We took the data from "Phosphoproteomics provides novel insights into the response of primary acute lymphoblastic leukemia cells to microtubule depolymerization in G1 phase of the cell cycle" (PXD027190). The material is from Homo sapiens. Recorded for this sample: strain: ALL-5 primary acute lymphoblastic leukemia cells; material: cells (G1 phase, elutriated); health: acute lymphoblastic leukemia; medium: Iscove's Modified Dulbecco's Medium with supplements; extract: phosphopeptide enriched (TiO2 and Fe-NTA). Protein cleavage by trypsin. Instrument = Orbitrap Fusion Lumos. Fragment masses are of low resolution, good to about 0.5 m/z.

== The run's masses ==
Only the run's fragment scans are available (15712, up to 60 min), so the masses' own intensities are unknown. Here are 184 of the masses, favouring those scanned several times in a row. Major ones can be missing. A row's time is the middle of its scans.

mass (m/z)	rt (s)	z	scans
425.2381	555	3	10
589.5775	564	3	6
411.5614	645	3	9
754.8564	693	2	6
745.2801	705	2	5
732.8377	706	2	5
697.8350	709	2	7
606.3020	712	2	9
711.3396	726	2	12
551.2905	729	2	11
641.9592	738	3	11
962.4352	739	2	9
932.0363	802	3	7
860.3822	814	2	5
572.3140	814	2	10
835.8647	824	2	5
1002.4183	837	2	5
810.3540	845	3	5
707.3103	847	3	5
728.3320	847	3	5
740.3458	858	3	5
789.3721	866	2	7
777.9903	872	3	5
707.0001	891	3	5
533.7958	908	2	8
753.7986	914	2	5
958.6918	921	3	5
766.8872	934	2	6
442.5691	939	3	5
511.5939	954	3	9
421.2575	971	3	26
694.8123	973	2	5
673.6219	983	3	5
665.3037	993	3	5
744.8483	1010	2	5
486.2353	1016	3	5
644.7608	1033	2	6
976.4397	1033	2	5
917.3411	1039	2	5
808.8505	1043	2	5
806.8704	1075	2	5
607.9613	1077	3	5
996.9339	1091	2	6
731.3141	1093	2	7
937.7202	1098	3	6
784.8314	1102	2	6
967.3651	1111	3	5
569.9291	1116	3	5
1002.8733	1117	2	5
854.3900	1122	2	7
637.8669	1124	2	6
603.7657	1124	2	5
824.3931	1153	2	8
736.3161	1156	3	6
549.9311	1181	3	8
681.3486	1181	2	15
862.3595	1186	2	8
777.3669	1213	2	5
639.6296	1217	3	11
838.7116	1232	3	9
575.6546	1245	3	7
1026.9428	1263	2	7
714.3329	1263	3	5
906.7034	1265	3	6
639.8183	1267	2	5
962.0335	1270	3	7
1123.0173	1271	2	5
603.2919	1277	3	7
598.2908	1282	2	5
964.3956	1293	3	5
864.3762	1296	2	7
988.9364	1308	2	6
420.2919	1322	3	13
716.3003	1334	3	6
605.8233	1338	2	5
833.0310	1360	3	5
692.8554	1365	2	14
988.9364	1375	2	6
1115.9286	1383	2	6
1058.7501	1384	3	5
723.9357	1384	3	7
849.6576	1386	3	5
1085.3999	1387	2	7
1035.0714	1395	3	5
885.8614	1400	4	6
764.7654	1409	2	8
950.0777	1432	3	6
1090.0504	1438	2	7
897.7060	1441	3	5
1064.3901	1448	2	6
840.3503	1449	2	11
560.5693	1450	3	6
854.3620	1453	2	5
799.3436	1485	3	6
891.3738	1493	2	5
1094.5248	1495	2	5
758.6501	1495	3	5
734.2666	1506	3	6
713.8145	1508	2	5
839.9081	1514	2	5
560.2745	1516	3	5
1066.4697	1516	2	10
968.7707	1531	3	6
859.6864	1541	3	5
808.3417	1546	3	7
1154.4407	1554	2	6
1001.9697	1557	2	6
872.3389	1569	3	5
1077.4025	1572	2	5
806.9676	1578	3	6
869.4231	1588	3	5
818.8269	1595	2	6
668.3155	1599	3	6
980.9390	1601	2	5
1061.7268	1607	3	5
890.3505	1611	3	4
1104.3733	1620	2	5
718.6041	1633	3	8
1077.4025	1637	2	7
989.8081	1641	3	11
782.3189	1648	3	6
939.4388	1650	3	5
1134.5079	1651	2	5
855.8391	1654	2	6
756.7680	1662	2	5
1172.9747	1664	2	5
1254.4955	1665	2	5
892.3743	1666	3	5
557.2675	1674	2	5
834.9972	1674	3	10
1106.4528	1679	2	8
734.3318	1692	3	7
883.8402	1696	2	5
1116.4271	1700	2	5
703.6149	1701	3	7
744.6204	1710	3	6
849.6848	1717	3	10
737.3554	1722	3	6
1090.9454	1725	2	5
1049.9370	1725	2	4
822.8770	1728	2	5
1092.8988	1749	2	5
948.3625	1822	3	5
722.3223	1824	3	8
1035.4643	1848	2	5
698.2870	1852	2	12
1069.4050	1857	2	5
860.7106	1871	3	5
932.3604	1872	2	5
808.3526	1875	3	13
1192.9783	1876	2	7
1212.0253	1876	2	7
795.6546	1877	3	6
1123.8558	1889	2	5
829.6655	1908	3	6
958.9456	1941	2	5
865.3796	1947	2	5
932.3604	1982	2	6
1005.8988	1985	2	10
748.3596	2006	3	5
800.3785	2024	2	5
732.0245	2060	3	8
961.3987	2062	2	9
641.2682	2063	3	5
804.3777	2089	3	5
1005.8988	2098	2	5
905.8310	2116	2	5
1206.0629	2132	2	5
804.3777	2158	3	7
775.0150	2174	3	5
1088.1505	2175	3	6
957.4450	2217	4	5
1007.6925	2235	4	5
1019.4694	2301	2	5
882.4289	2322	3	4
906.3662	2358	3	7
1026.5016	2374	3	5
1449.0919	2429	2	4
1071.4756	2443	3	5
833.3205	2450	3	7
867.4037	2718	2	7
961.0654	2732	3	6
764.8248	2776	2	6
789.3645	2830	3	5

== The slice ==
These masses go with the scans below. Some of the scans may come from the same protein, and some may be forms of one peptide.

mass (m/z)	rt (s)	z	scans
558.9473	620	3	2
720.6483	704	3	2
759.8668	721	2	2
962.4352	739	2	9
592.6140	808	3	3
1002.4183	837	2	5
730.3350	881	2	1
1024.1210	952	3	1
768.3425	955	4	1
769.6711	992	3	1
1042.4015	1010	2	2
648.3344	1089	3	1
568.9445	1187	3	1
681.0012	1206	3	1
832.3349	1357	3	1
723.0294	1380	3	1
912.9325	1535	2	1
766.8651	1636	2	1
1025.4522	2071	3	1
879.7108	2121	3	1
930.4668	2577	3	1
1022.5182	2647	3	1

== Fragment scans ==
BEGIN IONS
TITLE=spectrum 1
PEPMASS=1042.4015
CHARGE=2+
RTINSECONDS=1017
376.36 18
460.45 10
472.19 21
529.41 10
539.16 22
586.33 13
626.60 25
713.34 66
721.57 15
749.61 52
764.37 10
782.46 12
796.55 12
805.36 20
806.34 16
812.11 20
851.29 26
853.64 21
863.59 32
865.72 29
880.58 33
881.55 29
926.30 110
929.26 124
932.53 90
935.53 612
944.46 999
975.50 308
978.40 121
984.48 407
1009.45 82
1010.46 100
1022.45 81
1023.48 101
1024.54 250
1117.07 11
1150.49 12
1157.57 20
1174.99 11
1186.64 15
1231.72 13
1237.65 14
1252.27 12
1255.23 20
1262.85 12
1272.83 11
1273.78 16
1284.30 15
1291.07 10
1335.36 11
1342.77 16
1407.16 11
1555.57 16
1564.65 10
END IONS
Best hit: (+229.16)-NQGGYGGS(+79.97)SS(+79.97)SSSYGSGR
Confidence in the match: 35%
Alternative assignments: (+229.16)-NQGGYGGS(+79.97)SSS(+79.97)SSYGSGR 20%; (+229.16)-NQGGYGGS(+79.97)S(+79.97)SSSSYGSGR 15%; (+229.16)-NQGGYGGSS(+79.97)S(+79.97)SSSYGSGR 10%
Source protein: Heterogeneous nuclear ribonucleoprotein A1 (HNRNPA1, P09651) (or a close relative), if the peptide is right
Interpreted peaks, taking the likeliest candidate: b2 (472.19) | y5 (539.16) | y6 (626.60) | y7 (713.34) | b5 (749.61) | b7 (863.59) | b8-H3PO4 (932.53) | b10-H3PO4 (1186.64) | y13-H3PO4 (1237.65)

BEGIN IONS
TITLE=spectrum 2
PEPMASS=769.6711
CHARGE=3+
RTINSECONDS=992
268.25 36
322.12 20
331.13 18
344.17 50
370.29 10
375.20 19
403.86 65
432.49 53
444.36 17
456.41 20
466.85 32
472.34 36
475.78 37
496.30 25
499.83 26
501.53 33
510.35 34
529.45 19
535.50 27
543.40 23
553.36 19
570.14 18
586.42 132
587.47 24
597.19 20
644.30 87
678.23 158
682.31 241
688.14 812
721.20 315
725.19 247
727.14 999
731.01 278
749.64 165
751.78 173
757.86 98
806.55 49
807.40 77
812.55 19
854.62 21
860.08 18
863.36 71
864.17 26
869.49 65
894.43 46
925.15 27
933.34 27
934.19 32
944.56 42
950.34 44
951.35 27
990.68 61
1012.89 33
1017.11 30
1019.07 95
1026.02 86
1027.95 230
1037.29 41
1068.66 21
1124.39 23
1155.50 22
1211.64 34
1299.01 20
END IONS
Best hit: (+229.16)-NQGGYGGSSSSSSYGS(+79.97)GRRF
Confidence in the match: 50%
Alternative assignments: (+229.16)-NQGGYGGSSSSSS(+79.97)YGSGRRF 30%; (+229.16)-NQGGYGGSSSSS(+79.97)SYGSGRRF 15%
Source protein: Heterogeneous nuclear ribonucleoprotein A1 (HNRNPA1, P09651) (or a close relative)
Interpreted peaks, taking the likeliest candidate: y4(2+) (268.25) | y2 (322.12) | b1 (344.17) | y8-H3PO4(2+) (456.41) | b2 (472.34) | y9-H3PO4(2+) (499.83) | y4 (535.50) | y10-H3PO4(2+) (543.40) | b4 (586.42) | b4 M+1 (587.47) | b19-H3PO4(3+) (682.31) | y15-H3PO4(2+) (731.01) | b5 (749.64) | y14(2+) (751.78) | b6 (806.55) | b7 (863.36) | b7 M+1 (864.17) | y18-H3PO4(2+) (869.49) | b18-H3PO4(2+) (944.56) | b8 (950.34) | b8 M+1 (951.35) | b10 (1124.39) | b11 (1211.64)

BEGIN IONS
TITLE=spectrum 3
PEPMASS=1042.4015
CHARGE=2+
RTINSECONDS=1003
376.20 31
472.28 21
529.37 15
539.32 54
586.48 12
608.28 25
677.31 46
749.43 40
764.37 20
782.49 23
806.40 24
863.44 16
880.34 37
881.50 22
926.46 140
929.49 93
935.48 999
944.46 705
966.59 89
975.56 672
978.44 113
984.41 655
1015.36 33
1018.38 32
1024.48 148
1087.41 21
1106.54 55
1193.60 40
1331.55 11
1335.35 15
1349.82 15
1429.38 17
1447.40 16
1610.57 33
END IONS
Best hit: (+229.16)-NQGGYGGS(+79.97)SSSSS(+79.97)YGSGR
Confidence in the match: 25%
Alternative assignments: (+229.16)-NQGGYGGSS(+79.97)SSSS(+79.97)YGSGR 20%; (+229.16)-NQGGYGGSSS(+79.97)SSS(+79.97)YGSGR 15%; (+229.16)-NQGGYGGS(+79.97)SSSS(+79.97)SYGSGR 10%
Source protein: Heterogeneous nuclear ribonucleoprotein A1 (HNRNPA1, P09651) (or a close relative), if the peptide is right
Interpreted peaks, taking the likeliest candidate: y4 (376.20) | b2 (472.28) | b3 (529.37) | y5 (539.32) | y6-H3PO4 (608.28) | b5 (749.43) | y8-H3PO4 (782.49) | b6 (806.40) | b7 (863.44) | y8 (880.34) | y8 M+1 (881.50) | b10-H3PO4 (1106.54) | b11-H3PO4 (1193.60) | b14-H3PO4 (1610.57)

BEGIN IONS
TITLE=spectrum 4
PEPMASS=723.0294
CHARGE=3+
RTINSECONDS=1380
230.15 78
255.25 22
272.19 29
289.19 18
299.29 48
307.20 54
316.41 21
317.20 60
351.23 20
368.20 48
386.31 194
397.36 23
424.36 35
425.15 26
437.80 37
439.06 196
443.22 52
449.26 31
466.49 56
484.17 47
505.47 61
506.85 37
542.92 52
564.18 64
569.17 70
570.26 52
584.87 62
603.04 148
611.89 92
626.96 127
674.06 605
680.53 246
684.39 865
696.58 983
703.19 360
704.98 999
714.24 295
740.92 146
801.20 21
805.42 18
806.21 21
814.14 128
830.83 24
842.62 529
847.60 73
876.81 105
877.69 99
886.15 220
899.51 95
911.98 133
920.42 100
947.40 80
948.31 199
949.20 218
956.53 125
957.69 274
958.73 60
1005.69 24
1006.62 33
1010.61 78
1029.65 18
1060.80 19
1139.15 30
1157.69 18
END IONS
Best hit: (+229.16)-SS(+79.97)GPYGGGGQYFAK(+229.16)PR
Confidence in the match: 70%
Alternative assignments: (+229.16)-S(+79.97)SGPYGGGGQYFAK(+229.16)PR 30%
Source protein: Heterogeneous nuclear ribonucleoprotein A1 (HNRNPA1, P09651)
Interpreted peaks, taking the likeliest candidate: y2 (272.19) | a1 (289.19) | b1 (317.20) | b2-H3PO4 (386.31) | y5(2+) (424.36) | b8-H3PO4(2+) (437.80) | b3-H3PO4 (443.22) | b9-H3PO4(2+) (466.49) | b2 (484.17) | b11-H3PO4(2+) or y15-H2O(3+) (611.89) | y9(2+) (626.96) | b5-H3PO4 (703.19) | b5 (801.20) | y13(2+) (814.14) | y14(2+) (842.62) | y5 (847.60) | y15-H3PO4(2+) (876.81) | b14-H3PO4(2+) (899.51) | b15-H3PO4(2+) or b14(2+) (948.31) | y6 (1010.61)

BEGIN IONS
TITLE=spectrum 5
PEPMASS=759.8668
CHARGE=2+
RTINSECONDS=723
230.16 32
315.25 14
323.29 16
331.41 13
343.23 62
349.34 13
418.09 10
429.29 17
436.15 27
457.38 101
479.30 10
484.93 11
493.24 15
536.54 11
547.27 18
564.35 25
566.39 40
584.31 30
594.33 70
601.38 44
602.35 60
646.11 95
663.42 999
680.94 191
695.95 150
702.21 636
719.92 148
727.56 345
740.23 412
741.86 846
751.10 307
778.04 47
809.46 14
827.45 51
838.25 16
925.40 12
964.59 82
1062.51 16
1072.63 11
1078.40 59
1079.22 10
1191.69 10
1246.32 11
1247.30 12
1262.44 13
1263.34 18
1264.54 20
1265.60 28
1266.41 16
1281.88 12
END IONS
Best hit: (+229.16)-LNHSPPQS(+79.97)SSR
Confidence in the match: 45%
Alternative assignments: (+229.16)-LNHS(+79.97)PPQSSSR 25%; (+229.16)-LNHSPPQSSS(+79.97)R 15%; (+229.16)-LNHSPPQSS(+79.97)SR 15%
Source protein: RNA-binding protein 26 (RBM26, Q5T8P6)
Interpreted peaks, taking the likeliest candidate: b1 (343.23) | y4-H3PO4 (418.09) | b2 (457.38) | a3 (566.39) | b3 (594.33) | b4-H2O (663.42) | y7-H3PO4 (740.23) | parent-H2O(2+) (751.10) | y8-H3PO4 (827.45) | y9-H3PO4 (964.59) | b8-H3PO4 (1072.63) | y10-H3PO4 (1078.40) | y10-H3PO4 M+1 (1079.22)

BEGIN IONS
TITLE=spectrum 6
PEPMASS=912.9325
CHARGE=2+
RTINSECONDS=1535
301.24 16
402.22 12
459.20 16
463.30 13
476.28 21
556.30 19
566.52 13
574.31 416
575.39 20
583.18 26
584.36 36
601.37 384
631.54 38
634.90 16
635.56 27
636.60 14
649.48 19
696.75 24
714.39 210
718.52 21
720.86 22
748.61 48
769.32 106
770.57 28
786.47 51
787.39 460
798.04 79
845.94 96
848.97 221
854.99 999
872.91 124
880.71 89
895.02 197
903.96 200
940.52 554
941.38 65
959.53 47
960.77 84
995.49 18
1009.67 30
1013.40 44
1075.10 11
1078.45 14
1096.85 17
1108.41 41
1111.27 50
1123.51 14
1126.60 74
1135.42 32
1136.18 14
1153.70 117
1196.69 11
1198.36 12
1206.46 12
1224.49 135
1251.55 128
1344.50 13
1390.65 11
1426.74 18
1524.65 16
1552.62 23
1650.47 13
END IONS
Best hit: (+229.16)-ATGDGSS(+79.97)PELPSLER
Confidence in the match: 90%
Alternative assignments: (+229.16)-ATGDGS(+79.97)SPELPSLER 10%
Source protein: Zinc finger protein 106 (ZNF106, Q9H2Y7)
Interpreted peaks, taking the likeliest candidate: b1 (301.24) | b2 (402.22) | b4-H2O (556.30) | b4 (574.31) | b4 M+1 (575.39) | y5-H2O (583.18) | y5-NH3 (584.36) | y5 (601.37) | y6 (714.39) | b6 (718.52) | b7-H3PO4 (787.39) | parent-H2O(2+) (903.96) | y8 (940.52) | y8 M+1 (941.38) | y9-H3PO4 (1009.67) | b9-H3PO4 (1013.40) | b10-H3PO4 (1126.60) | y11-H3PO4 (1153.70) | b10 (1224.49) | y11 (1251.55) | y14-H3PO4 (1426.74) | b14-H3PO4 (1552.62)

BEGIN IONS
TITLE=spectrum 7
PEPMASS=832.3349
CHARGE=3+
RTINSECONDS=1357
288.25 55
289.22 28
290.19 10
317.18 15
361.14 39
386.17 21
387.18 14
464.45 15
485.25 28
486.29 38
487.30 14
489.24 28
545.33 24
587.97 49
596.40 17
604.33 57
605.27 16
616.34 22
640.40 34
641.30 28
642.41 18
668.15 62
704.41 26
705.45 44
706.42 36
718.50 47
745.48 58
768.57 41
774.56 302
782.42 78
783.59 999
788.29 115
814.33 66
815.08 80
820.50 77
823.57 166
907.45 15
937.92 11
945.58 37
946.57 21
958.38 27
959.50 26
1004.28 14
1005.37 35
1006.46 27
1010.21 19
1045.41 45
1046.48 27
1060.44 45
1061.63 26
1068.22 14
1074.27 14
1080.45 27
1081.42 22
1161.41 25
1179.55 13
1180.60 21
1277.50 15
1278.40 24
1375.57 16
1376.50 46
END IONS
Best hit: (+229.16)-SPMAESLDGGC(+57.02)SS(+79.97)SSEDQGER
Confidence in the match: 60%
Alternative assignments: (+229.16)-SPMAESLDGGC(+57.02)S(+79.97)SSSEDQGER 15%; (+229.16)-SPMAESLDGGC(+57.02)SSS(+79.97)SEDQGER 15%
Source protein: Transcription factor 20 (TCF20, Q9UGU0)
Interpreted peaks, taking the likeliest candidate: y3 (361.14) | y4 (489.24) | b3 (545.33) | b10(2+) (587.97) | y5 (604.33) | y5 M+1 (605.27) | b4 (616.34) | b11(2+) (668.15) | y13(2+) (718.50) | b5 (745.48) | b20(3+) (774.56) | y15-H3PO4(2+) (783.59) | y7 (820.50) | y15-H2O(2+) (823.57) | b7 (945.58) | b8 (1060.44) | b8 M+1 (1061.63) | y10 (1161.41)

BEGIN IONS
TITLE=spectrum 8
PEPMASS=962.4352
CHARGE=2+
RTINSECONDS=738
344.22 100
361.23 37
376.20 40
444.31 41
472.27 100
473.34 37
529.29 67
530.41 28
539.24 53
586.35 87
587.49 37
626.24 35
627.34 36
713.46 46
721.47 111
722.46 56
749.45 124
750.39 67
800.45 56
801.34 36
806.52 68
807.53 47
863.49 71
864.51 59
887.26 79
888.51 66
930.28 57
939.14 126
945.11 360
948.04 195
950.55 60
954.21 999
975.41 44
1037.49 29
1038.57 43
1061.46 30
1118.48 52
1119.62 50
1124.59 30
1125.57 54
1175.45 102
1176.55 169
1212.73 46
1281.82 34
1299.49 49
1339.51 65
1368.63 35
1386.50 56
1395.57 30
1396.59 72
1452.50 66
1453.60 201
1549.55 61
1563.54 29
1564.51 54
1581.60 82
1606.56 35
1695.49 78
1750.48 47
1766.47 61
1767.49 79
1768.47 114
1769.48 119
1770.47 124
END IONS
Best hit: (+229.16)-NQGGYGGSSSSSSYGSGR
Confidence in the match: 99%
Source protein: Heterogeneous nuclear ribonucleoprotein A1 (HNRNPA1, P09651) (or a close relative)
Interpreted peaks: b1 (344.22) | y4 (376.20) | a2 (444.31) | b2 (472.27) | b2 M+1 (473.34) | b3 (529.29) | b3 M+1 (530.41) | y5 (539.24) | b4 (586.35) | b4 M+1 (587.49) | y6 (626.24) | y7 (713.46) | a5 (721.47) | b5 (749.45) | b5 M+1 (750.39) | y8 (800.45) | y8 M+1 (801.34) | b6 (806.52) | b7 (863.49) | b8 (950.55) | b9 (1037.49) | y11 (1061.46) | y12 (1118.48) | b10 (1124.59) | y13 (1175.45) | b13-NH3 (1368.63) | y15 (1395.57) | y17-NH3 (1563.54)

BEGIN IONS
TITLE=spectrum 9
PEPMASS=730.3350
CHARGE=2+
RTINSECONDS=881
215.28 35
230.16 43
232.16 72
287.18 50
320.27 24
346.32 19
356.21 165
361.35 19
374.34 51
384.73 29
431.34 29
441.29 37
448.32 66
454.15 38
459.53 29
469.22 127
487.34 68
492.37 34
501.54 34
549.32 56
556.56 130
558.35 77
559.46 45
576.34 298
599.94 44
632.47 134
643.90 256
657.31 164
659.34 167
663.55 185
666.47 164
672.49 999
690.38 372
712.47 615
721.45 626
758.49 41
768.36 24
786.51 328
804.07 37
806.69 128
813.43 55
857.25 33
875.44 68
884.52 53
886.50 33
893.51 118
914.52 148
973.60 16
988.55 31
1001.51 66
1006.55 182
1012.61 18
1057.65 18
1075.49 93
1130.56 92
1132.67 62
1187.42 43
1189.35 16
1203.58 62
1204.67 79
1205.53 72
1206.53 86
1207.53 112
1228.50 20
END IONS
Best hit: (+229.16)-GS(+79.97)LSTEQSERG
Confidence in the match: 80%
Alternative assignments: (+229.16)-GSLS(+79.97)TEQSERG 15%
Source protein: Transcription factor 20 (TCF20, Q9UGU0)
Interpreted peaks, taking the likeliest candidate: y2-NH3 (215.28) | y2 (232.16) | b1 (287.18) | b2-H3PO4 (356.21) | y3 (361.35) | y4-NH3 (431.34) | y4 (448.32) | b2 (454.15) | b3-H3PO4 (469.22) | b3-H2O (549.32) | b4-H3PO4 (556.56) | y5-H2O (558.35) | y5 (576.34) | b10-H3PO4(2+) (643.90) | b5-H3PO4 (657.31) | parent-H2O(2+) (721.45) | b6-H3PO4 (786.51) | y7 (806.69) | y8-H2O (875.44) | b6 (884.52) | y8 (893.51) | b7-H3PO4 (914.52) | y9-H2O (988.55) | b8-H3PO4 (1001.51) | y9 (1006.55) | b7 (1012.61) | y10-H3PO4 (1075.49) | b9-H3PO4 (1130.56) | b9 (1228.50)

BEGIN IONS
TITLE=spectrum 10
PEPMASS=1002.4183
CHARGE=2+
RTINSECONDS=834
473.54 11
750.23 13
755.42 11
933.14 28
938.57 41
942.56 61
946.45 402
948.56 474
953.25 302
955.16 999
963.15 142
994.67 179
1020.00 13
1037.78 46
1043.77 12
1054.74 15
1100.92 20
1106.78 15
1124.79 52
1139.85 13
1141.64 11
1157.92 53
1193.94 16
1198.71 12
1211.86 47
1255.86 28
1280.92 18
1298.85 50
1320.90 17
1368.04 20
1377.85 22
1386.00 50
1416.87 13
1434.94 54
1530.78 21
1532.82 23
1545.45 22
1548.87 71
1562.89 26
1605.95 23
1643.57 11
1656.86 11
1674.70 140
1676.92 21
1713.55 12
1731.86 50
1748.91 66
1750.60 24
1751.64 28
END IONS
Relative to scan 8, this peptide measures about 79.97 Da heavier. The peaks in common include scan 8's b9 and b10. Shifted by that mass: that scan's y13 to 1255.86.
Best hit: (+229.16)-NQGGYGGSSSSSSYGS(+79.97)GR
Confidence in the match: 90%
Source protein: Heterogeneous nuclear ribonucleoprotein A1 (HNRNPA1, P09651) (or a close relative)
Interpreted peaks: parent-H3PO4(2+) (953.25) | b9 (1037.78) | y11-H3PO4 (1043.77) | b10-H2O (1106.78) | b10 (1124.79) | y13-H3PO4 (1157.92) | b11 (1211.86) | y13 (1255.86) | b12 (1298.85) | y14-H3PO4 (1320.90) | y15-H3PO4 (1377.85) | b13 (1386.00) | y16-H3PO4 (1434.94) | b14-H2O (1530.78) | y16 (1532.82) | b14 (1548.87) | y17-H3PO4 (1562.89) | b15 (1605.95) | b17-H3PO4 (1731.86)

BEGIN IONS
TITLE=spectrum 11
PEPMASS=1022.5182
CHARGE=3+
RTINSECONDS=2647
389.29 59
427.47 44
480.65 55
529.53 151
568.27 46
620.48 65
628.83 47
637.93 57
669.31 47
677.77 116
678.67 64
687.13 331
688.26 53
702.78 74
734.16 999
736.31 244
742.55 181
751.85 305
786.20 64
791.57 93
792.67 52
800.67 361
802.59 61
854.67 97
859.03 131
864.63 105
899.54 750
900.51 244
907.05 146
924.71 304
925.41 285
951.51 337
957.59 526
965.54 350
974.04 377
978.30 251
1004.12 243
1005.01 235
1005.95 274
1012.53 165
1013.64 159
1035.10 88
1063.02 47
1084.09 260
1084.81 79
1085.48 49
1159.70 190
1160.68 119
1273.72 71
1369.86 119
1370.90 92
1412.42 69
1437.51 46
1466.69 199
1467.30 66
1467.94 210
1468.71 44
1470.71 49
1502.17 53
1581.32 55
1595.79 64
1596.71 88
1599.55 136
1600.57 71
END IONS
Best hit: (+229.16)-SS(+79.97)K(+229.16)S(+79.97)FSLDEPPLFIPDNIATIR
Confidence in the match: 20%
Alternative assignments: (+229.16)-SS(+79.97)K(+229.16)SFS(+79.97)LDEPPLFIPDNIATIR 20%; (+229.16)-SSK(+229.16)S(+79.97)FS(+79.97)LDEPPLFIPDNIATIR 20%; (+229.16)-S(+79.97)SK(+229.16)S(+79.97)FSLDEPPLFIPDNIATIR 15%
Source protein: PHD finger protein 3 (PHF3, Q92576), if the peptide is right
Interpreted peaks, taking the likeliest candidate: y3 (389.29) | b5-H3PO4(2+) (529.53) | y6-H2O (669.31) | y6 or b8-H3PO4(2+) (687.13) | y13(2+) (734.16) | b8(2+) (736.31) | b9-H3PO4(2+) (751.85) | b9(2+) (800.67) | y7 (802.59) | y8 (899.54) | y8 M+1 (900.51) | b13-H3PO4(2+) (978.30) | y9 (1012.53) | b14-H3PO4(2+) (1035.10) | b14(2+) (1084.09) | y10 (1159.70) | y10 M+1 (1160.68) | y12 (1369.86) | y12 M+1 (1370.90) | y13 (1466.69) | b8 (1470.71) | y14 (1595.79) | b9 (1599.55) | b9 M+1 (1600.57)

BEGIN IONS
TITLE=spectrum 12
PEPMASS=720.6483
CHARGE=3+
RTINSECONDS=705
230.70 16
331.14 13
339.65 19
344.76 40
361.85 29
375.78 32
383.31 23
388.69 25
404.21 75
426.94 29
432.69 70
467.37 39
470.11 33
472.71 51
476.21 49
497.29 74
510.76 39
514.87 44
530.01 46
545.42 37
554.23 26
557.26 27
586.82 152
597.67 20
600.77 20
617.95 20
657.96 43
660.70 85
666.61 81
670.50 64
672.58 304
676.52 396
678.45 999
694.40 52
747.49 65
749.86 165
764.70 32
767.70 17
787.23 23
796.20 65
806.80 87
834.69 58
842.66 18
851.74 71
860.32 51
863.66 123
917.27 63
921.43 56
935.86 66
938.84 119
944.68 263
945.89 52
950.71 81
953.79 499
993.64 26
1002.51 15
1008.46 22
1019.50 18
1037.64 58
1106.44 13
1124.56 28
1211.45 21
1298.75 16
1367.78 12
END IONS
Best hit: (+229.16)-NQGGYGGSSSSSS(+79.97)YGSGRR
Confidence in the match: 35%
Alternative assignments: (+229.16)-NQGGYGGSSSSSSYGS(+79.97)GRR 30%; (+229.16)-NQGGYGGSSSSS(+79.97)SYGSGRR 20%; (+229.16)-NQGGYGGSSSS(+79.97)SSYGSGRR 10%
Source protein: Heterogeneous nuclear ribonucleoprotein A1 (HNRNPA1, P09651) (or a close relative)
Interpreted peaks, taking the likeliest candidate: y9-H3PO4(2+) (470.11) | b5 (749.86) | y7-H3PO4 (764.70) | y17-H3PO4(2+) (796.20) | b15-H2O(2+) (834.69) | y8-H3PO4 (851.74) | y18-H3PO4(2+) (860.32) | b7 (863.66) | y9-H3PO4 (938.84) | b18-H3PO4(2+) (944.68) | b8 (950.71) | b18(2+) (993.64) | b9 (1037.64) | b10 (1124.56) | b12 (1298.75) | b13-H3PO4 (1367.78)

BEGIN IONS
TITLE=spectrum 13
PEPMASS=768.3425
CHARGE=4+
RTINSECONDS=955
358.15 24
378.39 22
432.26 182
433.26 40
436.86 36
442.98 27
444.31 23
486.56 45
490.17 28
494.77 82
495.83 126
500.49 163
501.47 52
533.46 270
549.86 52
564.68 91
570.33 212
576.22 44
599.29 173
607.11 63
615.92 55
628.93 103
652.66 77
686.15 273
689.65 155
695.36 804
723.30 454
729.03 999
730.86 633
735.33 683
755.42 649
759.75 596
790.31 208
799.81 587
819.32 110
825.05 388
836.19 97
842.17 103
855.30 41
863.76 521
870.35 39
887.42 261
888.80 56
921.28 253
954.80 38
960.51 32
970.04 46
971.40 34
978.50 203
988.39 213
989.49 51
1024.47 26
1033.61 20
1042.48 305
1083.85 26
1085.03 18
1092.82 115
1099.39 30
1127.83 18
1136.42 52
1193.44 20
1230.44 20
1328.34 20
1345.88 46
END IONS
Best hit: (+229.16)-RQLQEDQENNLQDNQTSNSS(+79.97)PC(+57.02)R
Confidence in the match: 90%
Source protein: PHD finger protein 3 (PHF3, Q92576)
Interpreted peaks: b4(2+) (378.39) | y3 (432.26) | y3 M+1 (433.26) | b5(2+) (442.98) | y7(2+) (444.31) | y8(2+) (494.77) | b6(2+) (500.49) | b7(2+) (564.68) | y4 (599.29) | y10(2+) (615.92) | b8(2+) (628.93) | y5 or b9(2+) (686.15) | b4 (755.42) | b11(2+) (799.81) | b12(2+) (863.76) | y7-NH3 (870.35) | y7 (887.42) | b13(2+) (921.28) | y8-NH3 (971.40) | y8 (988.39) | y8 M+1 (989.49) | b15(2+) (1042.48) | b16(2+) (1092.82) | y9-NH3 (1099.39) | b17(2+) (1136.42) | y10 (1230.44)

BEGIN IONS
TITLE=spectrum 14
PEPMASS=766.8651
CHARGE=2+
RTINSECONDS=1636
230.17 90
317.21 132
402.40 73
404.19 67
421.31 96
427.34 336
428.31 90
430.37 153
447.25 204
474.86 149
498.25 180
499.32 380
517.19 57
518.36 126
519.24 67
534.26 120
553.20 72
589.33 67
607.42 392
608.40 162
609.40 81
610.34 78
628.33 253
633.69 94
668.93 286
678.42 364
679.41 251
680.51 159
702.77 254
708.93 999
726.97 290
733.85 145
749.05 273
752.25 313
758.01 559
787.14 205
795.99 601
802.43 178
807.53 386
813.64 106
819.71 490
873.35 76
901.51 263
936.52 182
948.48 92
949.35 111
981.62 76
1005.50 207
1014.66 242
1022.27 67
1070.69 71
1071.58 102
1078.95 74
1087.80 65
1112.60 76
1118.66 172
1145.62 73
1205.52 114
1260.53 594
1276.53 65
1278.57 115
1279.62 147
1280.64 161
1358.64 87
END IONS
Best hit: (+229.16)-SLS(+79.97)ESSVIMDR
Confidence in the match: 95%
Source protein: Zinc finger protein 106 (ZNF106, Q9H2Y7)
Interpreted peaks: b1 (317.21) | a2 (402.40) | y3 (421.31) | b2 (430.37) | b3-H3PO4 (499.32) | y4-NH3 (517.19) | y4 (534.26) | b4-H3PO4 (628.33) | parent-H2O(2+) (758.01) | b6-H3PO4 (802.43) | y7 (807.53) | b7-H3PO4 (901.51) | y8 (936.52) | b7-H2O (981.62) | y9-H3PO4 (1005.50) | b8-H3PO4 (1014.66) | b8 (1112.60) | y10-H3PO4 (1118.66) | b9-H3PO4 (1145.62) | b10-H3PO4 (1260.53) | b10 (1358.64)

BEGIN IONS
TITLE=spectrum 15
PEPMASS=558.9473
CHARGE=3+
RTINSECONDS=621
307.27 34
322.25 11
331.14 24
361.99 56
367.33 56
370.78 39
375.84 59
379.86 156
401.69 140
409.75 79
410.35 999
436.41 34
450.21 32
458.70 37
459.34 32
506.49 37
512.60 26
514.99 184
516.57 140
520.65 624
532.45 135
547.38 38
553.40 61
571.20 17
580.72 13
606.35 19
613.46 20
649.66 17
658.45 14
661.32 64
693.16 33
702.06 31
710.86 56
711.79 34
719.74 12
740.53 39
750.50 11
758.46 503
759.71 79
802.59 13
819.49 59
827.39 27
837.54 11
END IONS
Best hit: (+229.16)-RLNHS(+79.97)PPQSSSR
Confidence in the match: 99%
Source protein: RNA-binding protein 26 (RBM26, Q5T8P6)
Interpreted peaks: b3(2+) (307.27) | b4(2+) (375.84) | y7(2+) (379.86) | b5-H3PO4(2+) or b9-H3PO4(3+) (410.35) | y4 (436.41) | y6 (661.32) | b11-H3PO4(2+) (702.06) | y7 (758.46) | b5-H3PO4 (819.49) | y8-H3PO4 (827.39)

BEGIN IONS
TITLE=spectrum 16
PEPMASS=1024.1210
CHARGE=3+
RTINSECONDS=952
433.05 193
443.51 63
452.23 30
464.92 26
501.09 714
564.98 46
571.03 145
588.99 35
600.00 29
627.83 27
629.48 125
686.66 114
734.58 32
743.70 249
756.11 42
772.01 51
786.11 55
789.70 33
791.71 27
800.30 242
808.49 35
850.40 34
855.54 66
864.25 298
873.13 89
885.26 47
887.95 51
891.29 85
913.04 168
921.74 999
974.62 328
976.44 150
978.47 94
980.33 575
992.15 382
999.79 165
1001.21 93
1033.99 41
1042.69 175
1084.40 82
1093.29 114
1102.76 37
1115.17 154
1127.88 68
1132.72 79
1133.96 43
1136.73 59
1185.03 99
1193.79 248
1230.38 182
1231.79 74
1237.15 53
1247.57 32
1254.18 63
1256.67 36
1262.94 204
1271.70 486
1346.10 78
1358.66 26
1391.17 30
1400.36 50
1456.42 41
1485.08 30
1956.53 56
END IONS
Best hit: (+229.16)-RQLQEDQENNLQDNQTSNSS(+79.97)PC(+57.02)R
Confidence in the match: 75%
Alternative assignments: (+229.16)-RQLQEDQENNLQDNQTSNS(+79.97)SPC(+57.02)R 15%; (+229.16)-RQLQEDQENNLQDNQTS(+79.97)NSSPC(+57.02)R 5%
Source protein: PHD finger protein 3 (PHF3, Q92576)
Interpreted peaks, taking the likeliest candidate: y6 (800.30) | b14(2+) (978.47) | b6 (999.79) | y10-H3PO4 (1132.72) | y10 or y21-H3PO4(2+) (1230.38) | y11-H3PO4 (1247.57) | b8 (1256.67) | b10 (1485.08)

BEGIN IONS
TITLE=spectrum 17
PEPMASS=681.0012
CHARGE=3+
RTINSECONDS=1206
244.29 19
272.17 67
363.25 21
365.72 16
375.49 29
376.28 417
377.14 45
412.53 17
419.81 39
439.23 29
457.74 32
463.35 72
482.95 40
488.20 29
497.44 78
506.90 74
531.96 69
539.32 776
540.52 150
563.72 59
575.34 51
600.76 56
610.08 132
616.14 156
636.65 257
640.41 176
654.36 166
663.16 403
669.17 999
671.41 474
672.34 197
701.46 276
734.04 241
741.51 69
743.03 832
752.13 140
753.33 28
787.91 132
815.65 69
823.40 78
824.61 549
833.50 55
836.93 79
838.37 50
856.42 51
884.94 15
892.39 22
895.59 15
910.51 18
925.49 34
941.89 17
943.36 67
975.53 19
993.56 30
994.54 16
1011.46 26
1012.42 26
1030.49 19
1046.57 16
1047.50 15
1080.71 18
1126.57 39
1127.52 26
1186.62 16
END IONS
Best hit: (+229.16)-QLS(+79.97)GQSTSSDTTYK(+229.16)
Confidence in the match: 98%
Source protein: Transcription factor 20 (TCF20, Q9UGU0)
Interpreted peaks: y1 (376.28) | y1 M+1 (377.14) | b7-H2O(2+) (497.44) | y2 (539.32) | y2 M+1 (540.52) | y9-H2O(2+) (600.76) | y9(2+) (610.08) | y3 (640.41) | b11(2+) (701.46) | y4 (741.51) | b12-H2O(2+) (743.03) | b12(2+) (752.13) | b5 (823.40) | b13-H2O(2+) (824.61) | y5-H2O (838.37) | y5 (856.42) | b6-H2O (892.39) | y6-H2O (925.49) | y6 (943.36) | b7-H2O (993.56) | b7-H2O M+1 (994.54) | b7 (1011.46) | y7 (1030.49)

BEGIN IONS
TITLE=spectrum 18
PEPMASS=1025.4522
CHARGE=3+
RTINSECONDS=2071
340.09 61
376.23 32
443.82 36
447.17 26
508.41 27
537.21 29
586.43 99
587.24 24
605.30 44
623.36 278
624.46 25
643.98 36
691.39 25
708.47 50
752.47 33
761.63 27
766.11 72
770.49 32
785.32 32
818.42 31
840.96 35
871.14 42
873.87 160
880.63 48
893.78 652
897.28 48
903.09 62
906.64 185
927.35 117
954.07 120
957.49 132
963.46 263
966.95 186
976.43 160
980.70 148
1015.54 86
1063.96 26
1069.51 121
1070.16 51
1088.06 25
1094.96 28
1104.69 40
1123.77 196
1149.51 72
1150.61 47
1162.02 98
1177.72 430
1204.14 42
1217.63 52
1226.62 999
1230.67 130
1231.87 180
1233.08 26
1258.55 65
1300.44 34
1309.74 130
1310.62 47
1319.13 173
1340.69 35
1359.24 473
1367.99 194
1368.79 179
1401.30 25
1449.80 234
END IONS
Best hit: (+229.16)-K(+229.16)SVIEGVDEDS(+79.97)DIS(+79.97)DDEPSVYSA
Confidence in the match: 99%
Source protein: Lysosomal cobalamin transport escort protein LMBD1 (LMBRD1, Q9NUN5)
Interpreted peaks: y3 (340.09) | b4(2+) (443.82) | b7(2+) (586.43) | y6-H2O (605.30) | y6 (623.36) | y6 M+1 (624.46) | b8(2+) (643.98) | b9(2+) (708.47) | y7 (752.47) | b10(2+) (766.11) | b13(2+) (963.46) | b5 (1015.54) | b15(2+) (1104.69) | y10 (1149.51) | y10 M+1 (1150.61) | b16(2+) (1162.02) | b17-H3PO4(2+) (1177.72) | b17(2+) (1226.62) | b19-H2O(2+) (1309.74) | b20-H2O(2+) (1359.24) | b20(2+) (1367.99) | b21(2+) (1449.80)

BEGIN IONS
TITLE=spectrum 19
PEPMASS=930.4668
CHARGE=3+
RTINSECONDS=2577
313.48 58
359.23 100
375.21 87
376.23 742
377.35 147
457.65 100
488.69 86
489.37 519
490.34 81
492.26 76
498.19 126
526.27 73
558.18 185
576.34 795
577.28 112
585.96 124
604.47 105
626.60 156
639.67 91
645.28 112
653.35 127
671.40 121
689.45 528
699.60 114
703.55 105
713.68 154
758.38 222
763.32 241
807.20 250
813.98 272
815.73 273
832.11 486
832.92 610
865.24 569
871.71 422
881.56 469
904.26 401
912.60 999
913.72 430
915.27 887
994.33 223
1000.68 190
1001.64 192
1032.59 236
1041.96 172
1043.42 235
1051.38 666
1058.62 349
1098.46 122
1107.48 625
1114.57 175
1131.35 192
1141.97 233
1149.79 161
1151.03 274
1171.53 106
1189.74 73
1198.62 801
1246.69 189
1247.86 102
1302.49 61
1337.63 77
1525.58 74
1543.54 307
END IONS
Best hit: (+229.16)-SASS(+79.97)NSAEAGGDTVTLDDILSLK(+229.16)
Confidence in the match: 30%
Alternative assignments: (+229.16)-SAS(+79.97)SNSAEAGGDTVTLDDILSLK(+229.16) 25%; (+229.16)-SASSNS(+79.97)AEAGGDTVTLDDILSLK(+229.16) 25%; (+229.16)-S(+79.97)ASSNSAEAGGDTVTLDDILSLK(+229.16) 10%
Source protein: Transcription factor 20 (TCF20, Q9UGU0)
Interpreted peaks, taking the likeliest candidate: y1-NH3 (359.23) | y1 (376.23) | y1 M+1 (377.35) | b7(2+) (457.65) | y2 (489.37) | y2 M+1 (490.34) | y3 (576.34) | y3 M+1 (577.28) | y4-H2O (671.40) | y4 (689.45) | b13-H2O(2+) (713.68) | b14-H2O(2+) (763.32) | b15-H2O(2+) (813.98) | b18(2+) (994.33) | y7 (1032.59) | b19-H2O(2+) (1041.96) | b8 (1043.42) | b19(2+) (1051.38) | b20-H3PO4(2+) (1058.62) | b20-H2O(2+) (1098.46) | b20(2+) (1107.48) | b9 (1114.57) | b21-H2O(2+) (1141.97) | b21(2+) (1151.03) | b10 (1171.53) | b22-H2O(2+) (1198.62) | y9 (1246.69) | y9 M+1 (1247.86) | b14-H2O (1525.58) | b14 (1543.54)

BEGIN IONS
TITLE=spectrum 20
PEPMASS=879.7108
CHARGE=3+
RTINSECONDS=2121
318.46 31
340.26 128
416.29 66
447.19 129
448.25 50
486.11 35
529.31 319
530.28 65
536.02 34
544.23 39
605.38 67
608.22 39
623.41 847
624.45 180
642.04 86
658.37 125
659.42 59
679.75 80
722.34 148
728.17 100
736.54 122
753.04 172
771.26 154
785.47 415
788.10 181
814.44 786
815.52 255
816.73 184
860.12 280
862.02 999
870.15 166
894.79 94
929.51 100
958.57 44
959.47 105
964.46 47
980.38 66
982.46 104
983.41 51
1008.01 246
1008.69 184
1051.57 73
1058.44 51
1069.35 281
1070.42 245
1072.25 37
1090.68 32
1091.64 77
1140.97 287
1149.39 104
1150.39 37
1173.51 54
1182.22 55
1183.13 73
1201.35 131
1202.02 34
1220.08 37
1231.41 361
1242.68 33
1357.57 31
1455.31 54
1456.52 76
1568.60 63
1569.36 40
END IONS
Relative to scan 18, the neutral mass is about 437.22 Da lighter. Recurring here: that scan's y3 and y6. Moved by the same mass, divided by the ion's charge: scan 18's b17(2+) to 1008.01 (b16(2+) here), b20(2+) to 1149.39 (b19(2+) here), b21(2+) to 1231.41 (b20(2+) here).
Best hit: (+229.16)-SVIEGVDEDS(+79.97)DISDDEPSVYSA
Confidence in the match: 98%
Source protein: Lysosomal cobalamin transport escort protein LMBD1 (LMBRD1, Q9NUN5)
Interpreted peaks: y3 (340.26) | b2 (416.29) | b3 (529.31) | b3 M+1 (530.28) | y6 (623.41) | y6 M+1 (624.45) | b4 (658.37) | b4 M+1 (659.42) | b11-H3PO4(2+) (679.75) | b11(2+) (728.17) | b6 (814.44) | b6 M+1 (815.52) | b15-H3PO4(2+) (894.79) | b7 (929.51) | y9-H2O (964.46) | y9 (982.46) | y9 M+1 (983.41) | b16(2+) (1008.01) | b8 (1058.44) | y10 (1069.35) | b19-H2O(2+) or b19-NH3(2+) (1140.97) | b19(2+) (1149.39) | b9 (1173.51) | b20-H3PO4(2+) (1182.22) | b20(2+) (1231.41) | b10-H3PO4 (1242.68) | b11-H3PO4 (1357.57) | b12 (1568.60)

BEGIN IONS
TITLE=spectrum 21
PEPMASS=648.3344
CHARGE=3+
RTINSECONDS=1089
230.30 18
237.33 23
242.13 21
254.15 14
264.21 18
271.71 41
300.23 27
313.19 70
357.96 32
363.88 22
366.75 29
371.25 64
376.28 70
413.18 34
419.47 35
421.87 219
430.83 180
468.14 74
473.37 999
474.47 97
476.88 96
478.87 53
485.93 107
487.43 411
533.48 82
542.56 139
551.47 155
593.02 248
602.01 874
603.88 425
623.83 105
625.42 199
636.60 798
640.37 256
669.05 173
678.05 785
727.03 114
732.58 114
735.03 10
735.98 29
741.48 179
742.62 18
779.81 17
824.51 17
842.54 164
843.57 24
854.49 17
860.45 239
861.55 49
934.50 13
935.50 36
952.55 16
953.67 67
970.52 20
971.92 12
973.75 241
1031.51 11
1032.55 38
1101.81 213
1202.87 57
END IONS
Best hit: (+229.16)-EGSTQQLQTTS(+79.97)PK(+229.16)
Confidence in the match: 99%
Source protein: RNA-binding protein 26 (RBM26, Q5T8P6)
Interpreted peaks: y2(2+) (237.33) | y3-H3PO4(2+) (271.71) | y4(2+) (371.25) | y1 (376.28) | y5(2+) or b6-H2O(2+) (421.87) | b6(2+) (430.83) | y2 (473.37) | y2 M+1 (474.47) | y6-H2O(2+) (476.88) | y6(2+) (485.93) | b7(2+) (487.43) | y7-H2O(2+) (533.48) | b8(2+) (551.47) | b9-H2O(2+) (593.02) | b9(2+) (602.01) | y3 (640.37) | b11-H2O(2+) (727.03) | b5 (732.58) | y4 (741.48) | y4 M+1 (742.62) | y5 (842.54) | y5 M+1 (843.57) | b6 (860.45) | b6 M+1 (861.55) | y6 (970.52) | b7 (973.75) | b8 (1101.81) | b9 (1202.87)

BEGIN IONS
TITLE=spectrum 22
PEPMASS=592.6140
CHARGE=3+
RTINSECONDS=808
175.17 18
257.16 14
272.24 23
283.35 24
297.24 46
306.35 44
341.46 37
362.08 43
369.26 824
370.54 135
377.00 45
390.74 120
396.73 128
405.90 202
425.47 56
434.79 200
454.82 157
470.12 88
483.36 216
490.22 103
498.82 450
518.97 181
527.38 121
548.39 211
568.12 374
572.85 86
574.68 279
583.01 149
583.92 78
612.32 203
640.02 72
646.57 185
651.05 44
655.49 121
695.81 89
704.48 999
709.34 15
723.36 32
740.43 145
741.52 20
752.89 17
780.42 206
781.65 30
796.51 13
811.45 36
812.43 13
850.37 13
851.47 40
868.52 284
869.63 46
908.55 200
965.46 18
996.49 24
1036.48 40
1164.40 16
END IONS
Best hit: (+229.16)-AGSS(+79.97)PAQGAQNEPPR
Confidence in the match: 75%
Alternative assignments: (+229.16)-AGS(+79.97)SPAQGAQNEPPR 20%
Source protein: Transcription factor 20 (TCF20, Q9UGU0)
Interpreted peaks, taking the likeliest candidate: y1 (175.17) | y2 (272.24) | y3 (369.26) | b6(2+) (390.74) | b7-H3PO4(2+) (405.90) | b7(2+) (454.82) | b9-H3PO4(2+) (470.12) | b8(2+) (483.36) | y9(2+) (498.82) | b9(2+) (518.97) | y11(2+) or b10(2+) (583.01) | y5 or b4 (612.32) | b11(2+) (640.02) | b12-H3PO4(2+) (655.49) | b12(2+) (704.48) | b5 (709.34) | y6-NH3 (723.36) | y6 (740.43) | y6 M+1 (741.52) | b6 (780.42) | y7 (811.45) | y7 M+1 (812.43) | y8-NH3 (851.47) | y8 (868.52) | y8 M+1 (869.63) | b7 (908.55) | b8 (965.46) | y9 (996.49) | b9 (1036.48)

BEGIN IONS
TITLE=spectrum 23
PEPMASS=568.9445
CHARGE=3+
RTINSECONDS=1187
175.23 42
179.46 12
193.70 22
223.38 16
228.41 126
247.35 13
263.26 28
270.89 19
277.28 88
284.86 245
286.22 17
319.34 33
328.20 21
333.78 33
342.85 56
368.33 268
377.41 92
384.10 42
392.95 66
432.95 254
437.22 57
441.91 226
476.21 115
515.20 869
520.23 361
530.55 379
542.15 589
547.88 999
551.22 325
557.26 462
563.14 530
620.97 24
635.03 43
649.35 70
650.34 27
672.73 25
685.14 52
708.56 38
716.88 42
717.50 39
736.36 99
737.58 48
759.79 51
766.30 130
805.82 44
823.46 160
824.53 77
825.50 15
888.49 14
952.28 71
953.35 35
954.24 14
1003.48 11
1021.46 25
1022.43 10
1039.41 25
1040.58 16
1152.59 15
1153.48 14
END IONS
Best hit: (+229.16)-RS(+79.97)LSESSVIM(+15.99)DR
Confidence in the match: 99%
Source protein: Zinc finger protein 106 (ZNF106, Q9H2Y7)
Interpreted peaks: y1 (175.23) | b1(2+) (193.70) | b2-H3PO4(2+) (228.41) | b2(2+) (277.28) | b3-H3PO4(2+) (284.86) | b4-H3PO4(2+) (328.20) | b3(2+) (333.78) | b4-H2O(2+) or y6(2+) (368.33) | b4(2+) (377.41) | b5-H3PO4(2+) (392.95) | b5-H2O(2+) (432.95) | y3 (437.22) | b5(2+) (441.91) | b6-H2O(2+) (476.21) | y9(2+) (520.23) | parent-H2O(3+) (563.14) | b9(2+) (635.03) | b10(2+) (708.56) | b11-H3PO4(2+) (716.88) | y6 (736.36) | b11(2+) (766.30) | y7 (823.46) | y7 M+1 (824.53) | y9-H2O (1021.46) | y9-H2O M+1 (1022.43) | y9 (1039.41) | y9 M+1 (1040.58) | y10 (1152.59)

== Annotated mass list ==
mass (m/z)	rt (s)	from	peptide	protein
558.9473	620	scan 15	(+229.16)-RLNHS(+79.97)PPQSSSR	RBM26
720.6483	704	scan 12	(+229.16)-NQGGYGGSSSSSS(+79.97)YGSGRR (site uncertain)	HNRNPA1 (or a close relative)
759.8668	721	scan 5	(+229.16)-LNHSPPQS(+79.97)SSR (site uncertain)	RBM26
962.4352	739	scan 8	(+229.16)-NQGGYGGSSSSSSYGSGR	HNRNPA1 (or a close relative)
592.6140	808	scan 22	(+229.16)-AGSS(+79.97)PAQGAQNEPPR (site uncertain)	TCF20
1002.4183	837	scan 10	(+229.16)-NQGGYGGSSSSSSYGS(+79.97)GR	HNRNPA1 (or a close relative)
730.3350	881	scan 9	(+229.16)-GS(+79.97)LSTEQSERG (site uncertain)	TCF20
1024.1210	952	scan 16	(+229.16)-RQLQEDQENNLQDNQTSNSS(+79.97)PC(+57.02)R (site uncertain)	PHF3
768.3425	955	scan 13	(+229.16)-RQLQEDQENNLQDNQTSNSS(+79.97)PC(+57.02)R	PHF3
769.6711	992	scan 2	(+229.16)-NQGGYGGSSSSSSYGS(+79.97)GRRF (site uncertain)	HNRNPA1 (or a close relative)
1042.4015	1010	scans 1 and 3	(+229.16)-NQGGYGGS(+79.97)SS(+79.97)SSSYGSGR (only a guess)	HNRNPA1 (or a close relative), if the peptide is right
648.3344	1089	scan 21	(+229.16)-EGSTQQLQTTS(+79.97)PK(+229.16)	RBM26
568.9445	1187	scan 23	(+229.16)-RS(+79.97)LSESSVIM(+15.99)DR	ZNF106
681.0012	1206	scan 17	(+229.16)-QLS(+79.97)GQSTSSDTTYK(+229.16)	TCF20
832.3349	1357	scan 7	(+229.16)-SPMAESLDGGC(+57.02)SS(+79.97)SSEDQGER (site uncertain)	TCF20
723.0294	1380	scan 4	(+229.16)-SS(+79.97)GPYGGGGQYFAK(+229.16)PR (site uncertain)	HNRNPA1
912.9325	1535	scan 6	(+229.16)-ATGDGSS(+79.97)PELPSLER (site uncertain)	ZNF106
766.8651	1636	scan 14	(+229.16)-SLS(+79.97)ESSVIMDR	ZNF106
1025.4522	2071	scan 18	(+229.16)-K(+229.16)SVIEGVDEDS(+79.97)DIS(+79.97)DDEPSVYSA	LMBRD1
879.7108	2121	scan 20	(+229.16)-SVIEGVDEDS(+79.97)DISDDEPSVYSA	LMBRD1
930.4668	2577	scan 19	(+229.16)-SASS(+79.97)NSAEAGGDTVTLDDILSLK(+229.16) (site uncertain)	TCF20
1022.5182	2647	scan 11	(+229.16)-SS(+79.97)K(+229.16)S(+79.97)FSLDEPPLFIPDNIATIR (only a guess)	PHF3, if the peptide is right

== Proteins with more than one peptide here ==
- Scans 2, 4, 8, 10 and 12: 4 peptides of Heterogeneous nuclear ribonucleoprotein A1 (HNRNPA1, P09651). These scans cover residues 337-372 of its 372 residues. 3 of the peptides could also come from a close relative. Scans 1 and 3 may belong here too.
- Scans 5, 15 and 21: 3 peptides of RNA-binding protein 26 (RBM26, Q5T8P6). These scans cover residues 123-134 and 606-618 of its 1007 residues.
- Scans 6, 14 and 23: 3 peptides of Zinc finger protein 106 (ZNF106, Q9H2Y7). These scans cover residues 858-869 and 1020-1034 of its 1883 residues.
- Scans 7, 9, 17, 19 and 22: 5 peptides of Transcription factor 20 (TCF20, Q9UGU0). These scans cover residues 513-533, 536-549, 556-570, 1367-1389 and 1950-1960 of its 1960 residues.
- Scans 18 and 20: 2 peptides of Lysosomal cobalamin transport escort protein LMBD1 (LMBRD1, Q9NUN5). These scans cover residues 518-540 of its 540 residues.